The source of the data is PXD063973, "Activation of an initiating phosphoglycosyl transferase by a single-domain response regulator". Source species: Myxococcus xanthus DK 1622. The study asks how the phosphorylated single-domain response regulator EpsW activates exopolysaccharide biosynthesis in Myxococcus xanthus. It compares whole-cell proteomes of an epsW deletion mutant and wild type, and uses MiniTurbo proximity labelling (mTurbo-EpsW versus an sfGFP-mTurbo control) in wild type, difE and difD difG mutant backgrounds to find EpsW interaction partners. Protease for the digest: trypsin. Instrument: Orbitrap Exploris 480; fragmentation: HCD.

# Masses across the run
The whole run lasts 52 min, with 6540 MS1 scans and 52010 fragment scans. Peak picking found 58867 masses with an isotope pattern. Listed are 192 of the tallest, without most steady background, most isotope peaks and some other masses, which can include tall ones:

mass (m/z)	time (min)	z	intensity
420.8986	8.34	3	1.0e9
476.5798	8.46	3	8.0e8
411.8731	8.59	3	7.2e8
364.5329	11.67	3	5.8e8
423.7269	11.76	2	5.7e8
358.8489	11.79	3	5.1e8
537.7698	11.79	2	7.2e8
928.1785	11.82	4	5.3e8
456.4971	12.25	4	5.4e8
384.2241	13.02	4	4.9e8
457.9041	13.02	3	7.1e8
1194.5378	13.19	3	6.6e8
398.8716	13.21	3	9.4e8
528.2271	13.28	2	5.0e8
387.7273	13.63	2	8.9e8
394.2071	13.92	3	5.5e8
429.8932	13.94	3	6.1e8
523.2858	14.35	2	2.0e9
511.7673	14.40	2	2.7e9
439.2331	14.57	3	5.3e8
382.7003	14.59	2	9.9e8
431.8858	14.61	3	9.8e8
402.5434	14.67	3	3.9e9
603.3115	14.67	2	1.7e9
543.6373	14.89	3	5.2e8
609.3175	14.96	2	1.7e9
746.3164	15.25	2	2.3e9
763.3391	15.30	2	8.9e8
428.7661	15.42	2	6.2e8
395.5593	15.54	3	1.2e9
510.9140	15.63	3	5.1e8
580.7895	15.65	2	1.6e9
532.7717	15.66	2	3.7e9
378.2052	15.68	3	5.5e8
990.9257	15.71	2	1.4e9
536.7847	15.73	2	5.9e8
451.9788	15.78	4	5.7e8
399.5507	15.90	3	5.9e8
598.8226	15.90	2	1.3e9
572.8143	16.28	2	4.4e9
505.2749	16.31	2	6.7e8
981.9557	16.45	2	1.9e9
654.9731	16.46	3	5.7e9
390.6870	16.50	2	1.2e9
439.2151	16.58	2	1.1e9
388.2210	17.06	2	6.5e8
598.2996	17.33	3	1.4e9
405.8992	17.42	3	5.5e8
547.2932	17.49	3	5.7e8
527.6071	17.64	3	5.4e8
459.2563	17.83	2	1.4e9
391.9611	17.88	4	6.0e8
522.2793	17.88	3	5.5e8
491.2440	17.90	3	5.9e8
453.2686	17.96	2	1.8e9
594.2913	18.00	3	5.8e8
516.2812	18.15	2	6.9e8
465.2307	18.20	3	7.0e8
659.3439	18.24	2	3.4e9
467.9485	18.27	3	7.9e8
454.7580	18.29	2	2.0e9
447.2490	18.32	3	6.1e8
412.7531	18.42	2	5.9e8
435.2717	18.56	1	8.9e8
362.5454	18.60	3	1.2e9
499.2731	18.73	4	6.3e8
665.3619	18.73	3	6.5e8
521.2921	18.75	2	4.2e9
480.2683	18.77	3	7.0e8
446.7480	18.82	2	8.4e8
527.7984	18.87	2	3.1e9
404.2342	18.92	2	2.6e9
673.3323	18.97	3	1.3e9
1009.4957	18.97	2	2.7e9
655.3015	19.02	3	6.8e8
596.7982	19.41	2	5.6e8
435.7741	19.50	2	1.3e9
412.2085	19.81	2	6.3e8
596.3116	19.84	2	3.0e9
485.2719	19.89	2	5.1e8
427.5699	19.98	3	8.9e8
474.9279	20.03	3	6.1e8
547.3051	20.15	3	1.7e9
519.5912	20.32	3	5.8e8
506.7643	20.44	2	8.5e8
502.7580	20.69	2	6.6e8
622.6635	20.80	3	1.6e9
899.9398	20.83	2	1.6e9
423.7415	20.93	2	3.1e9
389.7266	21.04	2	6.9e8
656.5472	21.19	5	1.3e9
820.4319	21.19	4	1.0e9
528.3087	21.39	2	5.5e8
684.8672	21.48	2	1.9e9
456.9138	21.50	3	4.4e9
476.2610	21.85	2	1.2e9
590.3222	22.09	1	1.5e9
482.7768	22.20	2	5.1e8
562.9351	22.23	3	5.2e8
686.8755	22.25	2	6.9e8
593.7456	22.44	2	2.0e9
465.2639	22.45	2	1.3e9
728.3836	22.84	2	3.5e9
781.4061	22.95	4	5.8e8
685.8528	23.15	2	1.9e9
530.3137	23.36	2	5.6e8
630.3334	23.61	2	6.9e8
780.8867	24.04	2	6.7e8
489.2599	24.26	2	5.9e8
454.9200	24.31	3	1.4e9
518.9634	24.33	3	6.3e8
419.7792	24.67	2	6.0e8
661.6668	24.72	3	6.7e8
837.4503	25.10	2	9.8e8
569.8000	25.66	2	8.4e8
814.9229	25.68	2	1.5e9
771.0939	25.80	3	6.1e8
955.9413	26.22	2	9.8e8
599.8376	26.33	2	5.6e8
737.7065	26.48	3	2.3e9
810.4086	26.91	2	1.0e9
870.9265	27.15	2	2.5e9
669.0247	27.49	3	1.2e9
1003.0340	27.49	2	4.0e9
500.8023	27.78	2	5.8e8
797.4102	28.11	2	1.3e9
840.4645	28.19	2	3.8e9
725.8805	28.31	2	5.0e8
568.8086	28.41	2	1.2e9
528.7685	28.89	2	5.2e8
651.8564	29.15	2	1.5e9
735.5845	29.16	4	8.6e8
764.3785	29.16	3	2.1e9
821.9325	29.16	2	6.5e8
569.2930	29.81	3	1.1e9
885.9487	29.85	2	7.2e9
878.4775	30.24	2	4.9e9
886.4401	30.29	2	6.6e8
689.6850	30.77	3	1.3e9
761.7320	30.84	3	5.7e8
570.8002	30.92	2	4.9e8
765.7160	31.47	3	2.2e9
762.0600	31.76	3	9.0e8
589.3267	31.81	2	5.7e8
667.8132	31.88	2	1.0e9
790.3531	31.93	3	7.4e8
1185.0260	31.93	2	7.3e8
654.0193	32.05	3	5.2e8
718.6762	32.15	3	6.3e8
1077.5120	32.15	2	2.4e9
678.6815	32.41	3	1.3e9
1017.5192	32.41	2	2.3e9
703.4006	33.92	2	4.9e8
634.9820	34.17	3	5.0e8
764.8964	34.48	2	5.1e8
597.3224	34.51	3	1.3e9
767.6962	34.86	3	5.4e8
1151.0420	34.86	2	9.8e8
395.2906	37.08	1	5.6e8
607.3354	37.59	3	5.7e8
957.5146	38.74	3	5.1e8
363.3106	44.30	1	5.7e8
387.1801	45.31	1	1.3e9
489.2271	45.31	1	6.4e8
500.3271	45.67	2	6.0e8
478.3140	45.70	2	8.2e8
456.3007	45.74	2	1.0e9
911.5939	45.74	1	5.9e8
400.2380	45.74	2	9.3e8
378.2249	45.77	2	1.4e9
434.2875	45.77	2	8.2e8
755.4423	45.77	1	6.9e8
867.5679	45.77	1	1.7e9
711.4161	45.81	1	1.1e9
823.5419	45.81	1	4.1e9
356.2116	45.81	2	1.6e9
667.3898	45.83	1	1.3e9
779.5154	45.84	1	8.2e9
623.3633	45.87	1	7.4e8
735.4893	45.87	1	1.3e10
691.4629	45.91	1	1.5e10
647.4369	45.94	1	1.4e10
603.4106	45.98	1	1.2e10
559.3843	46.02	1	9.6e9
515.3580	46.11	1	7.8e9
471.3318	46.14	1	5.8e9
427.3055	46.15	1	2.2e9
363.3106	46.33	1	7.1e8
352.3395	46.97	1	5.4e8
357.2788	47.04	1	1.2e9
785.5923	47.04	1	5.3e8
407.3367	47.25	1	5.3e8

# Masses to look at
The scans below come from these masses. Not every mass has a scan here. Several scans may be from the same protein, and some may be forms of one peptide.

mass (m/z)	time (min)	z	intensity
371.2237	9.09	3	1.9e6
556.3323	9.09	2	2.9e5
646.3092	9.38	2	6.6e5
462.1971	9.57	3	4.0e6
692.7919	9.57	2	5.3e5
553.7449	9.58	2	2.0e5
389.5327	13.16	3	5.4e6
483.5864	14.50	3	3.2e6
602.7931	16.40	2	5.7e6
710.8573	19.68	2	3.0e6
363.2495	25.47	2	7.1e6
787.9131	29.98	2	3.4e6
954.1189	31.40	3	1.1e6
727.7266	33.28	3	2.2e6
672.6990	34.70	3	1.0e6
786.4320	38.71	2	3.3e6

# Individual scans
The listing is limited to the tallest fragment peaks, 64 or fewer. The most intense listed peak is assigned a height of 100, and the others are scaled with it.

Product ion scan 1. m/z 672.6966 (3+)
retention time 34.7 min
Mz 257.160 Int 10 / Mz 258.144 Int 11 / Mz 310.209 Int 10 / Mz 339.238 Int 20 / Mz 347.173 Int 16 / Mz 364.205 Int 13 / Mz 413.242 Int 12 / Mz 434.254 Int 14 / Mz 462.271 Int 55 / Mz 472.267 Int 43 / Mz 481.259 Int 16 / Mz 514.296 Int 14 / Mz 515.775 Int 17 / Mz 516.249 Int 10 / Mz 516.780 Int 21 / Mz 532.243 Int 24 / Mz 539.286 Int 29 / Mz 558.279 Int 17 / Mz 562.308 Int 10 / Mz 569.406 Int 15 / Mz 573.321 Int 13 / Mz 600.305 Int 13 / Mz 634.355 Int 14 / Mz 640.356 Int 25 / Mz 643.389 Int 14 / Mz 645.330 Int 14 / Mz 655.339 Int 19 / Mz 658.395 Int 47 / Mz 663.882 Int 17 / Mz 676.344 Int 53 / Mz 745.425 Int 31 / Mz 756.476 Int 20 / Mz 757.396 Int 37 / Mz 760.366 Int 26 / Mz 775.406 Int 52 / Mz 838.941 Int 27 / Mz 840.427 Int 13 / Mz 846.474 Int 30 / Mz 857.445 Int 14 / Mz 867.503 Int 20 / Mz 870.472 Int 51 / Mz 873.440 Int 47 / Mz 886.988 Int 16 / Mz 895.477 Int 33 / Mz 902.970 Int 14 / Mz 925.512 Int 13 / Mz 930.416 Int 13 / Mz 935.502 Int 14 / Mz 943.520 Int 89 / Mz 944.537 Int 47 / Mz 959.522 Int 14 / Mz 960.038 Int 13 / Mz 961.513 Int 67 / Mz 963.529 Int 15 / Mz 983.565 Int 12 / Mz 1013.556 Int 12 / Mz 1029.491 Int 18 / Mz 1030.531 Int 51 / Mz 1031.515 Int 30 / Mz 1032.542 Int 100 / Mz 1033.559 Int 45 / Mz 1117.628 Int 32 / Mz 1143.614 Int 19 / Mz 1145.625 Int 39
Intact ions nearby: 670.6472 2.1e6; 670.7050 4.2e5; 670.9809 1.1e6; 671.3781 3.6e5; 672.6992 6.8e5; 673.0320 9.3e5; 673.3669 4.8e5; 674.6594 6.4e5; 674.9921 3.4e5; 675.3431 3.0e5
Peak identities:
347.173	b3
364.205	y7-H2O 2+
413.242	internal DALL
462.271	y4
472.267	y9 2+
515.775	y10 2+
658.395	y6
745.425	y7
760.366	b7
846.474	y8
873.440	b8
925.512	y9-H2O
943.520	y9
Likeliest peptide: AFQQVDALLSPTSPVPAFK (secure)

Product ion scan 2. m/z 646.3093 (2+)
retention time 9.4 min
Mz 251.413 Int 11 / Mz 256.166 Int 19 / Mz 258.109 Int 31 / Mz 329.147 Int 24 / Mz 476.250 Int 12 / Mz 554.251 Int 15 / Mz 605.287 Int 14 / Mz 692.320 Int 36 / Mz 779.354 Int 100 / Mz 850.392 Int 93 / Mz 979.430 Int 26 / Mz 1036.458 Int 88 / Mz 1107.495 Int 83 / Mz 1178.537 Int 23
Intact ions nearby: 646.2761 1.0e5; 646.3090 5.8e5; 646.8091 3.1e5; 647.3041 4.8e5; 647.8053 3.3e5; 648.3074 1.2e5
Peak identities:
256.166	b3
258.109	internal AGE
329.147	internal AAGE
476.250	y4
554.251	y11 2+
605.287	y5
692.320	y6
779.354	y7
850.392	y8
979.430	y9
1036.458	y10
1107.495	y11
1178.537	y12
Likeliest peptide: LAAGEASSEEATR (secure)

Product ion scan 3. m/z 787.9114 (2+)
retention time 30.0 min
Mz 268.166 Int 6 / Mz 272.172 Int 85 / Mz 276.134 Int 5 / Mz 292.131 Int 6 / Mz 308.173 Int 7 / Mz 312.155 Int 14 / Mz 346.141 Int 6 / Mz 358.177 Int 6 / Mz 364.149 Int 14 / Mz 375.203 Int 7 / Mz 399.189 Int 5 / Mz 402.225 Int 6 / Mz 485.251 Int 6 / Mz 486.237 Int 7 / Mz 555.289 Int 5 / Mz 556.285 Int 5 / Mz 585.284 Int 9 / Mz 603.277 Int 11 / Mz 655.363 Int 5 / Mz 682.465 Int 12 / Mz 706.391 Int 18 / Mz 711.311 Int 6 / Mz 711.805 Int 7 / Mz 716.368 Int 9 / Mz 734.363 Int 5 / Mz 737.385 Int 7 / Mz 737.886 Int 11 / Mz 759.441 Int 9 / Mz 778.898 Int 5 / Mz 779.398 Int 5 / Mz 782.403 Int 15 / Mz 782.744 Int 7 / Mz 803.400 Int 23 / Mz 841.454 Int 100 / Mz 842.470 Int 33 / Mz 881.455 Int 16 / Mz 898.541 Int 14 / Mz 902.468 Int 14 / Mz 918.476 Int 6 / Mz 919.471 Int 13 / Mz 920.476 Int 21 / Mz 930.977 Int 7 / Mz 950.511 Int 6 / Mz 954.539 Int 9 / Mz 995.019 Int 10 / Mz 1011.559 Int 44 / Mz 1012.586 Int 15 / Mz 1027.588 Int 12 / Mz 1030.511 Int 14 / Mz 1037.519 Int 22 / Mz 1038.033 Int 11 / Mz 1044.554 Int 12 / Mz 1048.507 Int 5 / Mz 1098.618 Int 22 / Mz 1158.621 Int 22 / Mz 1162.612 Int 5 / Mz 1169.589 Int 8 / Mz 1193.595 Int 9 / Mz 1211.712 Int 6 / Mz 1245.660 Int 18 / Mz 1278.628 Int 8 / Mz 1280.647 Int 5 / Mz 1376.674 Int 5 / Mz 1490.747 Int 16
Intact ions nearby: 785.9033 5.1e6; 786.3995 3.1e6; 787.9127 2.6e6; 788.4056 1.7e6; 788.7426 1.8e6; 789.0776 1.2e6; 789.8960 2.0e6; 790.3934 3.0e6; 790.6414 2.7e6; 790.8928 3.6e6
Peak identities:
268.166	internal GLP
292.131	internal SFG
312.155	b3-H2O
399.189	b4-H2O
603.277	b6-H2O
716.368	b7-H2O
779.398	parent-NH3 2+
841.454	y7
954.539	y8
1011.559	y9
1158.621	y10
1169.589	b11-NH3
1245.660	y11
Likeliest peptide: ESLSFGLPVQQVDR (probable)

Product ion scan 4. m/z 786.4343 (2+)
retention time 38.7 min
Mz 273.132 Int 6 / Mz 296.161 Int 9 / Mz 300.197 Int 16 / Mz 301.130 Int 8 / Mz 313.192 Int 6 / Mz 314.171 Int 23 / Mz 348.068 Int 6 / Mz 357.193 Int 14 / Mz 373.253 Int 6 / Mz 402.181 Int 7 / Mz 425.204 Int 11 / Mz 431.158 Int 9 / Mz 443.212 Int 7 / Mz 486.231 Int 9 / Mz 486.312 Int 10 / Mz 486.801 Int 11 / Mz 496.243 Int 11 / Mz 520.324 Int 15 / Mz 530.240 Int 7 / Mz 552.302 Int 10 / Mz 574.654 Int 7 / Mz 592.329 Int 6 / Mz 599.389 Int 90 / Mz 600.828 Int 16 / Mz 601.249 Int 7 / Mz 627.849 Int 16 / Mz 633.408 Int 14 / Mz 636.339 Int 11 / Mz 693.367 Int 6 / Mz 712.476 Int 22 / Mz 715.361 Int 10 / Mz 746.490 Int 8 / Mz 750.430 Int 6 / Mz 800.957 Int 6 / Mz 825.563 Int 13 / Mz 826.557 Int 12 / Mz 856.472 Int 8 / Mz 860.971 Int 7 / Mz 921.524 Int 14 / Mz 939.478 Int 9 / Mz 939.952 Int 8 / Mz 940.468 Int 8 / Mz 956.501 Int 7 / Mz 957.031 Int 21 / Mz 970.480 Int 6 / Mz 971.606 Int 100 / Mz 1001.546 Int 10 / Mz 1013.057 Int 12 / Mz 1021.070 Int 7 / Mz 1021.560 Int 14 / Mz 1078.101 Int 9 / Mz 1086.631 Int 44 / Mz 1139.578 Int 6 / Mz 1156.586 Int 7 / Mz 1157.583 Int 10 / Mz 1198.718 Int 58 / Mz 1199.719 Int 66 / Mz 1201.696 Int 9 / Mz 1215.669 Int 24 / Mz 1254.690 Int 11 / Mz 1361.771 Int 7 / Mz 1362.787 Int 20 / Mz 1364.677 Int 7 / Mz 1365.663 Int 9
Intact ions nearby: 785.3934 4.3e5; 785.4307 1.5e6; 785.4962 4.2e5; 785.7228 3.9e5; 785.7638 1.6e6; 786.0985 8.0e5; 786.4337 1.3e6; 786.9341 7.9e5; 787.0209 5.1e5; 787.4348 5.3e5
Peak identities:
357.193	b3
373.253	y3
431.158	internal WED
486.231	b4
486.312	y8 2+
520.324	y4
633.408	y5
746.490	y6
971.606	y8
1086.631	y9
1215.669	y10
Likeliest peptide: LGWEDPQLIFVVR (secure)
Likely interfering peptide: EALEALQTHYPEFLLPTIIR (3+, m/z 785.43): b3 314.171, b4 443.212, y5 599.389, y6 712.476, y10 1198.718

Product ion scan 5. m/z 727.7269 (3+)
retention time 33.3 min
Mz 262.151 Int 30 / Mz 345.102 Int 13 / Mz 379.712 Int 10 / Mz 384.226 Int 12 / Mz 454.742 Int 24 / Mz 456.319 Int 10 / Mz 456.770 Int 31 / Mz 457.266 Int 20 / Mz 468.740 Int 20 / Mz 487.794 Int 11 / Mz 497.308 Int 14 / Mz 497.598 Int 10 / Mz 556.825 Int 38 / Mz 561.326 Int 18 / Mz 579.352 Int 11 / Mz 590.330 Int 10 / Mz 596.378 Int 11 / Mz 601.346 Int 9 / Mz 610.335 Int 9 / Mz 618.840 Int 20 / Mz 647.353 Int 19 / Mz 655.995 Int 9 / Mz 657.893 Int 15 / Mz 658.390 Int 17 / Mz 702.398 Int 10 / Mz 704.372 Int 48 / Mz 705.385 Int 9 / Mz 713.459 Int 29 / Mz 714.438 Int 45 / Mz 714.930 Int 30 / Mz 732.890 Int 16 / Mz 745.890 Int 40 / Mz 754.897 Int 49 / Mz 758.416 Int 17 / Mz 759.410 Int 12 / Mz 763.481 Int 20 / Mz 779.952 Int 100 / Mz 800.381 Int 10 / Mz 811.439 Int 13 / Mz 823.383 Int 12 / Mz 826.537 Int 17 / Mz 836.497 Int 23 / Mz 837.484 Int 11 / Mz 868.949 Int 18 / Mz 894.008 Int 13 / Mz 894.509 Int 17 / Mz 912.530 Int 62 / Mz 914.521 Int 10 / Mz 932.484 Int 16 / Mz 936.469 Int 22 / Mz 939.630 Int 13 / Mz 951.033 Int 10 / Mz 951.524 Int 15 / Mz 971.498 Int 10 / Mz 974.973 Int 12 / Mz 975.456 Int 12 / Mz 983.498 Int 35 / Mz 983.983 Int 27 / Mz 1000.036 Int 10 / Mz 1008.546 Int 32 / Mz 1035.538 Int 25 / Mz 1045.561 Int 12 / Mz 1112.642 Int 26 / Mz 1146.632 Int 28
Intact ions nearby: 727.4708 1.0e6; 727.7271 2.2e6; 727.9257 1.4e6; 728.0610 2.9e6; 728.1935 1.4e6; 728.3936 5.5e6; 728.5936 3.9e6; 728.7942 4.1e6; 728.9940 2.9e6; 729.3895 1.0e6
Peak identities:
456.770	y7 2+
468.740	b8 2+
702.398	y5
823.383	b7
912.530	y7
936.469	b8
1035.538	b9
1146.632	y9
Likeliest peptide: AMVQQHQLVYAPLQQWLK (probable)

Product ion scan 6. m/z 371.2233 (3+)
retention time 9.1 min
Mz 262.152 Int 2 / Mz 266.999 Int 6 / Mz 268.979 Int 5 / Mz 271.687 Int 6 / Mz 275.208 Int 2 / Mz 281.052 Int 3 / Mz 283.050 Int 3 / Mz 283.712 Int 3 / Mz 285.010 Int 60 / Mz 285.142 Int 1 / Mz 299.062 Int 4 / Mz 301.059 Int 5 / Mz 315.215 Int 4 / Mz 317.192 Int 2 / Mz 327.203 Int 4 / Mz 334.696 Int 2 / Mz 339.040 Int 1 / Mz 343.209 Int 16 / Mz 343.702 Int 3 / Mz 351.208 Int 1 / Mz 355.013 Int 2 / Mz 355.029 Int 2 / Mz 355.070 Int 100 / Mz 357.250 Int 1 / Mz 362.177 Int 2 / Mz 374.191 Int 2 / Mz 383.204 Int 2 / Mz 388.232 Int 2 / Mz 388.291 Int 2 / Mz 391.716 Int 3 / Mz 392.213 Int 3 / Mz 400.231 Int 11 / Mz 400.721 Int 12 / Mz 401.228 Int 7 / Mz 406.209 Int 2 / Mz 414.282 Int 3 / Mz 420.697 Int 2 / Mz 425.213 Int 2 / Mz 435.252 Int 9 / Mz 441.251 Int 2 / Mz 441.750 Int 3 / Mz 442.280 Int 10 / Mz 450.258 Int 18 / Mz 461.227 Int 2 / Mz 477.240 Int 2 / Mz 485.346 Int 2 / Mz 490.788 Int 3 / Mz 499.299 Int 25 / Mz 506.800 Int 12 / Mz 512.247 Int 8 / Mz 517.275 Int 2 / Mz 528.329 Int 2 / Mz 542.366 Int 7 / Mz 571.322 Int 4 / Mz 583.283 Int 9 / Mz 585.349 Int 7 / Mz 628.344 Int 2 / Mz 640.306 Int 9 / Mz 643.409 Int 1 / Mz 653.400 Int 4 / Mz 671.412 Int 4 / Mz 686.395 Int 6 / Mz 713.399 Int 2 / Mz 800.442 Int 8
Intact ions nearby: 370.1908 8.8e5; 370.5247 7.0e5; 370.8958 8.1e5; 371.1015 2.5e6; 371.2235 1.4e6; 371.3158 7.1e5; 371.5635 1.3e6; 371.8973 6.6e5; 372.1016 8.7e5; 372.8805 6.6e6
Peak identities:
327.203	internal LVN
334.696	y6-H2O 2+
343.702	y6 2+
383.204	y3-NH3
391.716	y7-H2O 2+
392.213	y7-NH3 2+
400.231	y3
400.721	y7 2+
441.251	y8-H2O 2+
441.750	y8-NH3 2+
450.258	y8 2+
506.800	y9 2+
528.329	y4
585.349	y5
686.395	y6
800.442	y7
Likeliest peptide: VLVNTGKPQR (secure)
Likely interfering peptide: RSVVEGPLKK (3+, m/z 371.56): y2 275.208, b3 343.209, y3 388.291, b4 442.280, y4 485.346, y5 542.366, b5 571.322, b6 628.344, y6 671.412

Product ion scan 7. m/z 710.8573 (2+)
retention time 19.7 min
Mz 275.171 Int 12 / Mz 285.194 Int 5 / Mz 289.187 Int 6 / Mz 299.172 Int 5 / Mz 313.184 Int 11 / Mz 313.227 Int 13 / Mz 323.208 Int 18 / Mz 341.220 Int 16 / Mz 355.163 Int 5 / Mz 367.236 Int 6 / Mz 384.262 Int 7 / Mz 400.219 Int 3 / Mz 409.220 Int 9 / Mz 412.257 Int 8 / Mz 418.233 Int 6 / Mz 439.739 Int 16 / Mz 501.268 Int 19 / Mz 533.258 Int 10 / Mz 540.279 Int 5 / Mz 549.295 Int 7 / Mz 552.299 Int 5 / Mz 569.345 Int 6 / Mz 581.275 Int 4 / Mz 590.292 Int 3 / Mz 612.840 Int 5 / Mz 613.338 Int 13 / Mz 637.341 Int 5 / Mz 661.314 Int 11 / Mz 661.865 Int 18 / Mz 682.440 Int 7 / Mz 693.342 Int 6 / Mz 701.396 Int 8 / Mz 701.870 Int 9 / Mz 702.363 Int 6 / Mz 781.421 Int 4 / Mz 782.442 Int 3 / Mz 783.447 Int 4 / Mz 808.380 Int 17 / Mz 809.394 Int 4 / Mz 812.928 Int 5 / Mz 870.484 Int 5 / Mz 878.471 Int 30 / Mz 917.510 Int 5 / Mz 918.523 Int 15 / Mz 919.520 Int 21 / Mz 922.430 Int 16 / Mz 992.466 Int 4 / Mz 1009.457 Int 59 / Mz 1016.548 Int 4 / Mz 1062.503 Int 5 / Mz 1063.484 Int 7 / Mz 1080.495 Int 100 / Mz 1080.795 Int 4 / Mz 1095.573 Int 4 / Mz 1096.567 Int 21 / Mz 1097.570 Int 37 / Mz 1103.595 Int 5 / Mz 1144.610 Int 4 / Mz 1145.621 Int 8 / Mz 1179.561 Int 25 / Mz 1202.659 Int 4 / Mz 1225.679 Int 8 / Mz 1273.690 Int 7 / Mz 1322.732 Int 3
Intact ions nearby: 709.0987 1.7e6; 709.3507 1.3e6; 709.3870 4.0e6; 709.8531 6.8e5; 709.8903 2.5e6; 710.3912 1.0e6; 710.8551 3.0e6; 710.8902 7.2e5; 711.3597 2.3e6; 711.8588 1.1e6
Peak identities:
289.187	y3
313.227	a4
323.208	b4-H2O
341.220	b4
384.262	a5
400.219	y4-H2O
412.257	b5
418.233	y4
533.258	y5
581.275	y11-H2O 2+
590.292	y11 2+
613.338	b7
661.314	y6
808.380	y7
922.430	y8
1009.457	y9
1062.503	y10-H2O
1063.484	y10-NH3
1080.495	y10
1179.561	y11
Likeliest peptide: GALVASNFQDEAAK (secure)

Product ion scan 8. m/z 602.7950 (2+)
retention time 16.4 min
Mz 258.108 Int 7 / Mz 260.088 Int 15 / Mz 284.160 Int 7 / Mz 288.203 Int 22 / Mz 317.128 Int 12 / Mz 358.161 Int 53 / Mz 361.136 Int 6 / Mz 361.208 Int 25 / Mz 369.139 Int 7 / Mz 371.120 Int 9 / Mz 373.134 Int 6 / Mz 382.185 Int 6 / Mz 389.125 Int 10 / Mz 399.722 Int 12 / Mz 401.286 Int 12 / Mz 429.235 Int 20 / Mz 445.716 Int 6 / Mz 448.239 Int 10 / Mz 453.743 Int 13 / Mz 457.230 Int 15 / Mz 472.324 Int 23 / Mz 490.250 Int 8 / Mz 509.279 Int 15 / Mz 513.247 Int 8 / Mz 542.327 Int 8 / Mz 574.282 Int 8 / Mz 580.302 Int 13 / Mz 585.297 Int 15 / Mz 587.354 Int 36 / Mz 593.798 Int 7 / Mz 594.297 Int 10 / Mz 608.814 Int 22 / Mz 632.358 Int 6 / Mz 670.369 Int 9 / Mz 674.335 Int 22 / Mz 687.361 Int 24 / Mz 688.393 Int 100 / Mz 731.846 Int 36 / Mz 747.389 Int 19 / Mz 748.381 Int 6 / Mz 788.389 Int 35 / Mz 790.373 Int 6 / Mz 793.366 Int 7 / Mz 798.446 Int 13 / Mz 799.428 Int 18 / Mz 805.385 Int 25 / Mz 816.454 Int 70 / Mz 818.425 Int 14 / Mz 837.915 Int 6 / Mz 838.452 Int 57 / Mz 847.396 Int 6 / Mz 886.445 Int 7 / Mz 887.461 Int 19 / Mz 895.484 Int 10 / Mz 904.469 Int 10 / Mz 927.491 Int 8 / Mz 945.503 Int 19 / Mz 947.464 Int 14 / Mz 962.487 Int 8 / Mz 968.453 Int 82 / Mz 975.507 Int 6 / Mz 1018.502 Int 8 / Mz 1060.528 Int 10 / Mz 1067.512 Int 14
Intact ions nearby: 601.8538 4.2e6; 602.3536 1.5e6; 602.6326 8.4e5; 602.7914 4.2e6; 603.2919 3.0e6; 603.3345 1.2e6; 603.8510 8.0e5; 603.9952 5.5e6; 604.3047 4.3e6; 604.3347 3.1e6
Peak identities:
260.088	b3
288.203	y2
361.136	a4
371.120	b4-H2O
373.134	internal DEQ
389.125	b4
399.722	y7-H2O 2+
401.286	y3
472.324	y4
574.282	y10 2+
587.354	y5
688.393	y6
798.446	y7-H2O
799.428	y7-NH3
816.454	y7
927.491	y8-H2O
945.503	y8
1060.528	y9
Likeliest peptide: GSDEQTDALIR (secure)

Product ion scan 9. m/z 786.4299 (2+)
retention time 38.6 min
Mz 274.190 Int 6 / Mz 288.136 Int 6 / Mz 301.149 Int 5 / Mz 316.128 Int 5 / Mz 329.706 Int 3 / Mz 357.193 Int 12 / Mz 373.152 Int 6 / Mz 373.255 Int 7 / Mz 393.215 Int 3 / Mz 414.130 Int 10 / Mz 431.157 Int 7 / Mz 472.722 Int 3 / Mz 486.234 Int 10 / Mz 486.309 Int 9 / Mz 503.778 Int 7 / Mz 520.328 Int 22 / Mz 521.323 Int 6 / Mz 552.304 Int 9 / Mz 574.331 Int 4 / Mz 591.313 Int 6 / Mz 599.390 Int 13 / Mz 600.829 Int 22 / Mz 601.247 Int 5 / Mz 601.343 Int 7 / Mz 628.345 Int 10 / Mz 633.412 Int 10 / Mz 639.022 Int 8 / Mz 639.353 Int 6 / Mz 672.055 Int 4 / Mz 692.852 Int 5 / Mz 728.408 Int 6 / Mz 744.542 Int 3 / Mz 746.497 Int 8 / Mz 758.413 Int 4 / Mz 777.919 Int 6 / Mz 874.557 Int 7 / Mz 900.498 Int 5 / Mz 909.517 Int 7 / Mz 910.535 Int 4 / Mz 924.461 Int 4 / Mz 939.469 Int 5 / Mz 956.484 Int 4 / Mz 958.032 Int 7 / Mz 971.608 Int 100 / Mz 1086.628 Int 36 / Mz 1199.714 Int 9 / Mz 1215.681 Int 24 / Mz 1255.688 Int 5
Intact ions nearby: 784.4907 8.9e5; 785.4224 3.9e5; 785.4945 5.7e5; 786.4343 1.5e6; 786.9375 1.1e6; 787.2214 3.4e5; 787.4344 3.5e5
Same precursor as scan 4 and at about the same time. Shared peaks include scan 4's y3, y4, y5, y6, y8, y8 2+, y9 and y10.
Peak identities:
274.190	y2
288.136	internal WE-CO
316.128	internal WE
357.193	b3
373.152	internal GWE
373.255	y3
431.157	internal WED
486.234	b4
486.309	y8 2+
520.328	y4
633.412	y5
746.497	y6
777.919	parent-NH3 2+
874.557	y7
939.469	b8
971.608	y8
1086.628	y9
1215.681	y10
Likeliest peptide: LGWEDPQLIFVVR (secure)

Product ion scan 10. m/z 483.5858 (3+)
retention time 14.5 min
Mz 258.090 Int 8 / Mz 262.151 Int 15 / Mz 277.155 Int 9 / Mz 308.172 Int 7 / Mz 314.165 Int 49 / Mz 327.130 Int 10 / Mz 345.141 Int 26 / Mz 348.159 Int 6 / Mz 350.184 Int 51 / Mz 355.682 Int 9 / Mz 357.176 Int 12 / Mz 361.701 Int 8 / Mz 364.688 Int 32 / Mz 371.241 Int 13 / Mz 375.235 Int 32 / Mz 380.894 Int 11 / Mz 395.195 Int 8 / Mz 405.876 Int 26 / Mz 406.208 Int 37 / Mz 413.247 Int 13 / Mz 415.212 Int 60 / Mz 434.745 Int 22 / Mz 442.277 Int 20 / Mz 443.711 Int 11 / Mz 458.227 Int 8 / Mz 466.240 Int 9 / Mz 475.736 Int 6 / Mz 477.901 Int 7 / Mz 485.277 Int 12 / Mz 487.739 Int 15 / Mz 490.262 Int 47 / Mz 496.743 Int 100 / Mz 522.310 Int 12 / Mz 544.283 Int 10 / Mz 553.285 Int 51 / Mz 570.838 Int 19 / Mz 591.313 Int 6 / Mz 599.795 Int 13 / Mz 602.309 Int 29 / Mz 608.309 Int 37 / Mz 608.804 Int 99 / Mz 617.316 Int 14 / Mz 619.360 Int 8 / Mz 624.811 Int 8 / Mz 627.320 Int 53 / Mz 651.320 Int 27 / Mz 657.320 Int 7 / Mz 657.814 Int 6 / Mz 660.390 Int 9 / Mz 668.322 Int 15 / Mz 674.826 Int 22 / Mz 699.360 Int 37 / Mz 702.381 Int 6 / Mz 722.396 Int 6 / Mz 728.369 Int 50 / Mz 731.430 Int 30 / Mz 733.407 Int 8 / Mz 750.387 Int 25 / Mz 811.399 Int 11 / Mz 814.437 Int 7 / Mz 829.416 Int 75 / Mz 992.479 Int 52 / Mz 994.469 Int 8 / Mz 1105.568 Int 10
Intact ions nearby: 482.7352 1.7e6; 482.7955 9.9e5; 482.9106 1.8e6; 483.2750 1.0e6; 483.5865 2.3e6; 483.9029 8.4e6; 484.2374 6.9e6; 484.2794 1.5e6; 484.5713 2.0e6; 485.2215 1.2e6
Peak identities:
350.184	y6 2+
371.241	y3
442.277	y4
466.240	b5
602.309	y5
651.320	b8
699.360	y6
722.396	a9
750.387	b9
Likeliest peptide: GVTAHAGGVPC[Carbamidomethyl]APVR (probable)

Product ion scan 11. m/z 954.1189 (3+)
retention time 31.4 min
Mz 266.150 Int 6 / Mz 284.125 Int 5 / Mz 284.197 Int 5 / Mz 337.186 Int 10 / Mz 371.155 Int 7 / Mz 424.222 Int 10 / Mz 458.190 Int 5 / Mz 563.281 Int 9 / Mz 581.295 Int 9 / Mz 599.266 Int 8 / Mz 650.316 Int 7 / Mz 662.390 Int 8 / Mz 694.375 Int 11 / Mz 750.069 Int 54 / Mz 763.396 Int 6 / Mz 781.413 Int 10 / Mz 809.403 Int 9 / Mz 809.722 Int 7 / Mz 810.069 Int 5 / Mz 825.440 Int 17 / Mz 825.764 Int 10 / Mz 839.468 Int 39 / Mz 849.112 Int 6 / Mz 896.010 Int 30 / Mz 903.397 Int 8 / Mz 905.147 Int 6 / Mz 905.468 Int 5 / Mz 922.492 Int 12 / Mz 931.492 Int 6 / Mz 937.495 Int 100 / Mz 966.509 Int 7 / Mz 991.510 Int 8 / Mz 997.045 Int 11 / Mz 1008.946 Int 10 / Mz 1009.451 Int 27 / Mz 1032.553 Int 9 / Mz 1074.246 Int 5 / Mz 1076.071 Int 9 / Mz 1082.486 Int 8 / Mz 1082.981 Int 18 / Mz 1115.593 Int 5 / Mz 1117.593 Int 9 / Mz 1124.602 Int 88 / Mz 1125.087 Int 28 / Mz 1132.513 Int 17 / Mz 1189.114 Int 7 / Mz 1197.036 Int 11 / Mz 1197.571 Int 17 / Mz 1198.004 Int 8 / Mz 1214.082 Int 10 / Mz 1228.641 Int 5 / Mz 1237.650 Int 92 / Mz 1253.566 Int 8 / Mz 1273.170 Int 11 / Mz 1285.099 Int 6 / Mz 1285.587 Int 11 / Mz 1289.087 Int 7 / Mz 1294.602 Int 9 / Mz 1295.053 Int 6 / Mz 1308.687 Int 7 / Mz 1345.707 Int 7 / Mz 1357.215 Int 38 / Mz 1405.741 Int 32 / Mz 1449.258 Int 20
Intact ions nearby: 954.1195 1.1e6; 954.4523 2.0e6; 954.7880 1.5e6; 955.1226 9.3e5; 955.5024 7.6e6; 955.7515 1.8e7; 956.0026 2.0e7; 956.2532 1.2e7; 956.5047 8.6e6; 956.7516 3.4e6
Peak identities:
284.197	b3
903.397	y14 2+
1009.451	y16 2+
1082.981	y17 2+
1132.513	y18 2+
1197.036	y19 2+
1253.566	y20 2+
1289.087	y21 2+
Likeliest peptide: LAVALEVFPDC[Carbamidomethyl]PTLEC[Carbamidomethyl]TPQ[Deamidated]REEER (favoured)

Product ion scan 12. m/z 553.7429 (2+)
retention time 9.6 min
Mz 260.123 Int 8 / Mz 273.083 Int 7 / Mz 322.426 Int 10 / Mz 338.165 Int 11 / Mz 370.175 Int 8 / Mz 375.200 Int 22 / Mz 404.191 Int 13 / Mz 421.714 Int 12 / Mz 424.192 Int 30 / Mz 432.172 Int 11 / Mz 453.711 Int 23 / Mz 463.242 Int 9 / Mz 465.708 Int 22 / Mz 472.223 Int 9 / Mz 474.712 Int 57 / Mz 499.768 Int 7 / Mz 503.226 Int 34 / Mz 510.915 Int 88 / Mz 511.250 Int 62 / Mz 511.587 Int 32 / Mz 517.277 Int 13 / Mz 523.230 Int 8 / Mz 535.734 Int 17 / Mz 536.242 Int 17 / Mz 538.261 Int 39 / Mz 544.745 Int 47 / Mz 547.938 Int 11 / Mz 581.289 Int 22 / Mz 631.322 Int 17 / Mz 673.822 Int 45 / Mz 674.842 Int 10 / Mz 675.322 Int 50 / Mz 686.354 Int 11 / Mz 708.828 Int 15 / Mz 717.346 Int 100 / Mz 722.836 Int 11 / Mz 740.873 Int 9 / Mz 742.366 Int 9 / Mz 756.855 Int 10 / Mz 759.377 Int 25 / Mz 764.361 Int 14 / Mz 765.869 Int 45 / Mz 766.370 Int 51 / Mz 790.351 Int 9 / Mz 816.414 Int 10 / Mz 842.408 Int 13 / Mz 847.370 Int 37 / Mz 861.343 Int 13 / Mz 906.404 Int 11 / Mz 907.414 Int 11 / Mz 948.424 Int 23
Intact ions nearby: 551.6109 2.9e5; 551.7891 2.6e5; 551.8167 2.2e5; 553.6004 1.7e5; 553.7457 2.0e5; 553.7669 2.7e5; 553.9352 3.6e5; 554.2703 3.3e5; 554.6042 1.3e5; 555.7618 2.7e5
Peak identities:
260.123	b3
338.165	y5 2+
375.200	y3
424.192	y7 2+
432.172	b5
465.708	y8-H2O 2+
474.712	y8 2+
503.226	y9 2+
538.261	y4
544.745	parent-H2O 2+
675.322	y5
790.351	y6
847.370	y7
861.343	b8
948.424	y8
Likeliest peptide: TGTGDHYEAR (probable)

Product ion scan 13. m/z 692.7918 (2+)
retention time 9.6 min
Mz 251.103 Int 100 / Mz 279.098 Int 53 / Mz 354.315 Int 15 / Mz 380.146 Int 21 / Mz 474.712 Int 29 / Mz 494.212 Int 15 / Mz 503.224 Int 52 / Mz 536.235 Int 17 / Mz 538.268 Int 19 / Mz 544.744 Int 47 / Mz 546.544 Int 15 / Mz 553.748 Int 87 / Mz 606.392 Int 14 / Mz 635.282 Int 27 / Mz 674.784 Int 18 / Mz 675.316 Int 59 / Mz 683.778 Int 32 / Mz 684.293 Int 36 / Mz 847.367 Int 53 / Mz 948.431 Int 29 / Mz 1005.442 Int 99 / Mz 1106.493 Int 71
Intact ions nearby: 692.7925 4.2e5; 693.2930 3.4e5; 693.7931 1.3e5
Compared with scan 12, the neutral mass is about 278.10 Da heavier. The two peak together, so the shorter may have broken off the longer in the ion source. Recurring here: that scan's y4, y5, y7, y8, y8 2+ and y9 2+.
Peak identities:
251.103	a2
279.098	b2
380.146	b3
474.712	y8 2+
494.212	y9-H2O 2+
503.224	y9 2+
538.268	y4
544.744	y10-H2O 2+
553.748	y10 2+
635.282	y11 2+
675.316	y5
683.778	parent-H2O 2+
847.367	y7
948.431	y8
1005.442	y9
1106.493	y10
Likeliest peptide: DYTGTGDHYEAR (secure)

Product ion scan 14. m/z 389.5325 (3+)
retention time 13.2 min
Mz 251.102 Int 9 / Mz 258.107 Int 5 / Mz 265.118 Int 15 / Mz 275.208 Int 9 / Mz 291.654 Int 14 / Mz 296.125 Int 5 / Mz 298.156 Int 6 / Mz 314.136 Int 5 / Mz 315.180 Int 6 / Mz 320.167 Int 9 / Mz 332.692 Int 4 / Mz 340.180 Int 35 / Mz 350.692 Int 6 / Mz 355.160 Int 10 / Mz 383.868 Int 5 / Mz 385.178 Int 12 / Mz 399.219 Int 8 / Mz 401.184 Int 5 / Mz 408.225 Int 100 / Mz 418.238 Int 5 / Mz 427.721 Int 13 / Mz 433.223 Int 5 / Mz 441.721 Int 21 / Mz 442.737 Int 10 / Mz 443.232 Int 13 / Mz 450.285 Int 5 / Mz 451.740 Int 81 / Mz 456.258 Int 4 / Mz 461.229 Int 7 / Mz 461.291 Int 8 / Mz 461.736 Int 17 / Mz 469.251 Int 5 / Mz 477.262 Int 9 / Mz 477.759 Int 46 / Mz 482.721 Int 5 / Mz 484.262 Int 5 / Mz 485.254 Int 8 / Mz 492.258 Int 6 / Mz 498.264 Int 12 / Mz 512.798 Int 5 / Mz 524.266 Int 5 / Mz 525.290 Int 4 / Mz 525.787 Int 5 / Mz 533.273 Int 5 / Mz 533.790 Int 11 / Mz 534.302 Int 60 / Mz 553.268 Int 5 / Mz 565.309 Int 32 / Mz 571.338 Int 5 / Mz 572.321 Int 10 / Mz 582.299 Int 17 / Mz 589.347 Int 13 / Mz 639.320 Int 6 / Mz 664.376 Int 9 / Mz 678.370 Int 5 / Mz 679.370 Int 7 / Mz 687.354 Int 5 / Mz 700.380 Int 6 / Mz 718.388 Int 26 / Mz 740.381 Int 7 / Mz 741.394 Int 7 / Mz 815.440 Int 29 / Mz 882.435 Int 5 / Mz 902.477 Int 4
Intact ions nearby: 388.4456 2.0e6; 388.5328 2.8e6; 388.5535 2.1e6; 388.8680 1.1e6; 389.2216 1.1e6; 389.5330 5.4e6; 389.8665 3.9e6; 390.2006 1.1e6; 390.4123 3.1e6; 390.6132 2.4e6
Peak identities:
251.102	internal YS
258.107	internal EQ
265.118	b2
275.208	y2
296.125	internal SPE-H2O
314.136	internal SPE
315.180	internal WK
350.692	y5-H2O 2+
355.160	internal PEQ
399.219	y6-H2O 2+
408.225	y6 2+
442.737	y7-H2O 2+
443.232	y7-NH3 2+
451.740	y7 2+
461.291	y3
524.266	y8-H2O 2+
533.273	y8 2+
571.338	y4-H2O
572.321	y4-NH3
589.347	y4
700.380	y5-H2O
718.388	y5
815.440	y6
902.477	y7
Likeliest peptide: TYSPEQWKK (secure)

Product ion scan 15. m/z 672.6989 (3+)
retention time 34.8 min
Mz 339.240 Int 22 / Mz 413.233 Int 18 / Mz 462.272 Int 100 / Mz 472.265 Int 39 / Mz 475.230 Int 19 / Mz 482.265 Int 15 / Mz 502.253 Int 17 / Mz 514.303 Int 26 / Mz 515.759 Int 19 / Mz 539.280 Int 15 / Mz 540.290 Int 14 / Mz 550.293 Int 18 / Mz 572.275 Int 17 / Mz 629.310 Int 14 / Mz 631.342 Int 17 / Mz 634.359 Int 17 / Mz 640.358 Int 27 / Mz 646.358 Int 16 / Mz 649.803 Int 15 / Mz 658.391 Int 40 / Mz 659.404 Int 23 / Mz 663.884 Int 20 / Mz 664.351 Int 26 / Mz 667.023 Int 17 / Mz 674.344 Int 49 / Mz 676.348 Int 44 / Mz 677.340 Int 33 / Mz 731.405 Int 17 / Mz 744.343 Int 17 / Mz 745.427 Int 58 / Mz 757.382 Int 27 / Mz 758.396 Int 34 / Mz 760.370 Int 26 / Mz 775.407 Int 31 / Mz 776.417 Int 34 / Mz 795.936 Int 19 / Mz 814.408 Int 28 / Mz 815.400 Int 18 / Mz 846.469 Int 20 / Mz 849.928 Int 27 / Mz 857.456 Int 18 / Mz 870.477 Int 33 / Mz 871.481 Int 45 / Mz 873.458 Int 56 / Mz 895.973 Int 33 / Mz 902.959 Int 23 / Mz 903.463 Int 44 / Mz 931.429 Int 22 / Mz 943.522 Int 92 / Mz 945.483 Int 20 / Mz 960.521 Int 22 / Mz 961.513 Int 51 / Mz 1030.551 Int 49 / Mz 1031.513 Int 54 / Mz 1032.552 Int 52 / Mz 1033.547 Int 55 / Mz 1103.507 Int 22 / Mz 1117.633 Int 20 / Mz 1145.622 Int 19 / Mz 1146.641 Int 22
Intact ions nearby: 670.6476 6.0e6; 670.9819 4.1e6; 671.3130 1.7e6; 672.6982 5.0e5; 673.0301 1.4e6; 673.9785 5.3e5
The same precursor as scan 1 and at about the same time. Recurring here: scan 1's b7, b8, y4, y6, y7, y8, y9 and y9 2+.
Peak identities:
462.272	y4
472.265	y9 2+
475.230	b4
658.391	y6
667.023	parent-NH3 3+
745.427	y7
760.370	b7
846.469	y8
873.458	b8
943.522	y9
1030.551	y10
Likeliest peptide: AFQQVDALLSPTSPVPAFK (secure)

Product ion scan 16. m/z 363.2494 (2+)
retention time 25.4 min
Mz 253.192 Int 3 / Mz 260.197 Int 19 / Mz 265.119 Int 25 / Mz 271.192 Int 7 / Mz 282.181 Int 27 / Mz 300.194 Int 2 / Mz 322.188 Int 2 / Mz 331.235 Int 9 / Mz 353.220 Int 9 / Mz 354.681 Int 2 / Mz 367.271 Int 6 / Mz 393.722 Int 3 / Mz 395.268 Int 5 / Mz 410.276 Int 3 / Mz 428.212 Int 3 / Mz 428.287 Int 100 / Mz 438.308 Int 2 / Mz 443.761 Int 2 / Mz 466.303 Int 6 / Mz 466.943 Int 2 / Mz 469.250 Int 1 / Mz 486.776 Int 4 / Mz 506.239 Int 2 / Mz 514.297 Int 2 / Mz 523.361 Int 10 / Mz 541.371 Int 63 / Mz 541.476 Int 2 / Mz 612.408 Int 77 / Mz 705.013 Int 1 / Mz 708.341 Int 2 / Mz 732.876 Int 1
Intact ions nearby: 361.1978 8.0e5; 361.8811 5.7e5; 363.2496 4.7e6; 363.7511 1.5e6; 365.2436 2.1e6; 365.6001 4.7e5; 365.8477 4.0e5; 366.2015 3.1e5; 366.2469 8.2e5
Peak identities: nothing assigned
Likeliest peptide: unassigned

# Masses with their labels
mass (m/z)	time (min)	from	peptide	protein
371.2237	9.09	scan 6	VLVNTGKPQR	Uncharacterized protein (Q1D1C2)
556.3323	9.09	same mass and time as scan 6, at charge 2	VLVNTGKPQR	Uncharacterized protein (Q1D1C2)
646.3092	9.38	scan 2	LAAGEASSEEATR	gatA
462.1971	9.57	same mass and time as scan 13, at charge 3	DYTGTGDHYEAR	BolA/YrbA family protein (Q1DAS1)
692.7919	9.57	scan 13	DYTGTGDHYEAR	BolA/YrbA family protein (Q1DAS1)
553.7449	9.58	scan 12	TGTGDHYEAR	BolA/YrbA family protein (Q1DAS1)
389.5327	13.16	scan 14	TYSPEQWKK	BolA/YrbA family protein (Q1DAS1)
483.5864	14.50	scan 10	GVTAHAGGVPC[Carbamidomethyl]APVR	NAD+ kinase (Q1CY60)
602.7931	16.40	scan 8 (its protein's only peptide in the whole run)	GSDEQTDALIR	Lipoprotein (Q1DFQ7) (rests on one peptide)
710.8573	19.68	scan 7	GALVASNFQDEAAK	Uncharacterized protein (Q1D1C2)
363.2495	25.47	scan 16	unknown	-
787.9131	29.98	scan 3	ESLSFGLPVQQVDR	NAD+ kinase (Q1CY60)
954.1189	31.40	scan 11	LAVALEVFPDC[Carbamidomethyl]PTLEC[Carbamidomethyl]TPQ[Deamidated]REEER (uncertain)	Peptidase, S9C (Acylaminoacyl-peptidase) subfamily (Q1CY03), if the peptide is right
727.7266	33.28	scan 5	AMVQQHQLVYAPLQQWLK	BolA/YrbA family protein (Q1DAS1)
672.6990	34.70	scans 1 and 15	AFQQVDALLSPTSPVPAFK	gatA
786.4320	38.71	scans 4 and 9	LGWEDPQLIFVVR	NAD+ kinase (Q1CY60)

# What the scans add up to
- Scans 1, 2 and 15: 2 peptides of Glutamyl-tRNA(Gln) amidotransferase subunit A (gatA, Q1DCA3). These scans cover residues 15-27 and 392-410 of its 486 residues.
- Scans 3, 4, 9 and 10: 3 peptides of NAD+ kinase (MXAN_6541, Q1CY60). These scans cover residues 57-70 and 212-239 of its 306 residues.
- Scans 5, 12, 13 and 14: 4 peptides of BolA/YrbA family protein (MXAN_2023, Q1DAS1). These scans cover residues 24-35, 45-62 and 73-81 of its 85 residues.
- Scans 6 and 7: 2 peptides of Uncharacterized protein (MXAN_5404, Q1D1C2). These scans cover residues 243-256 and 335-344 of its 398 residues.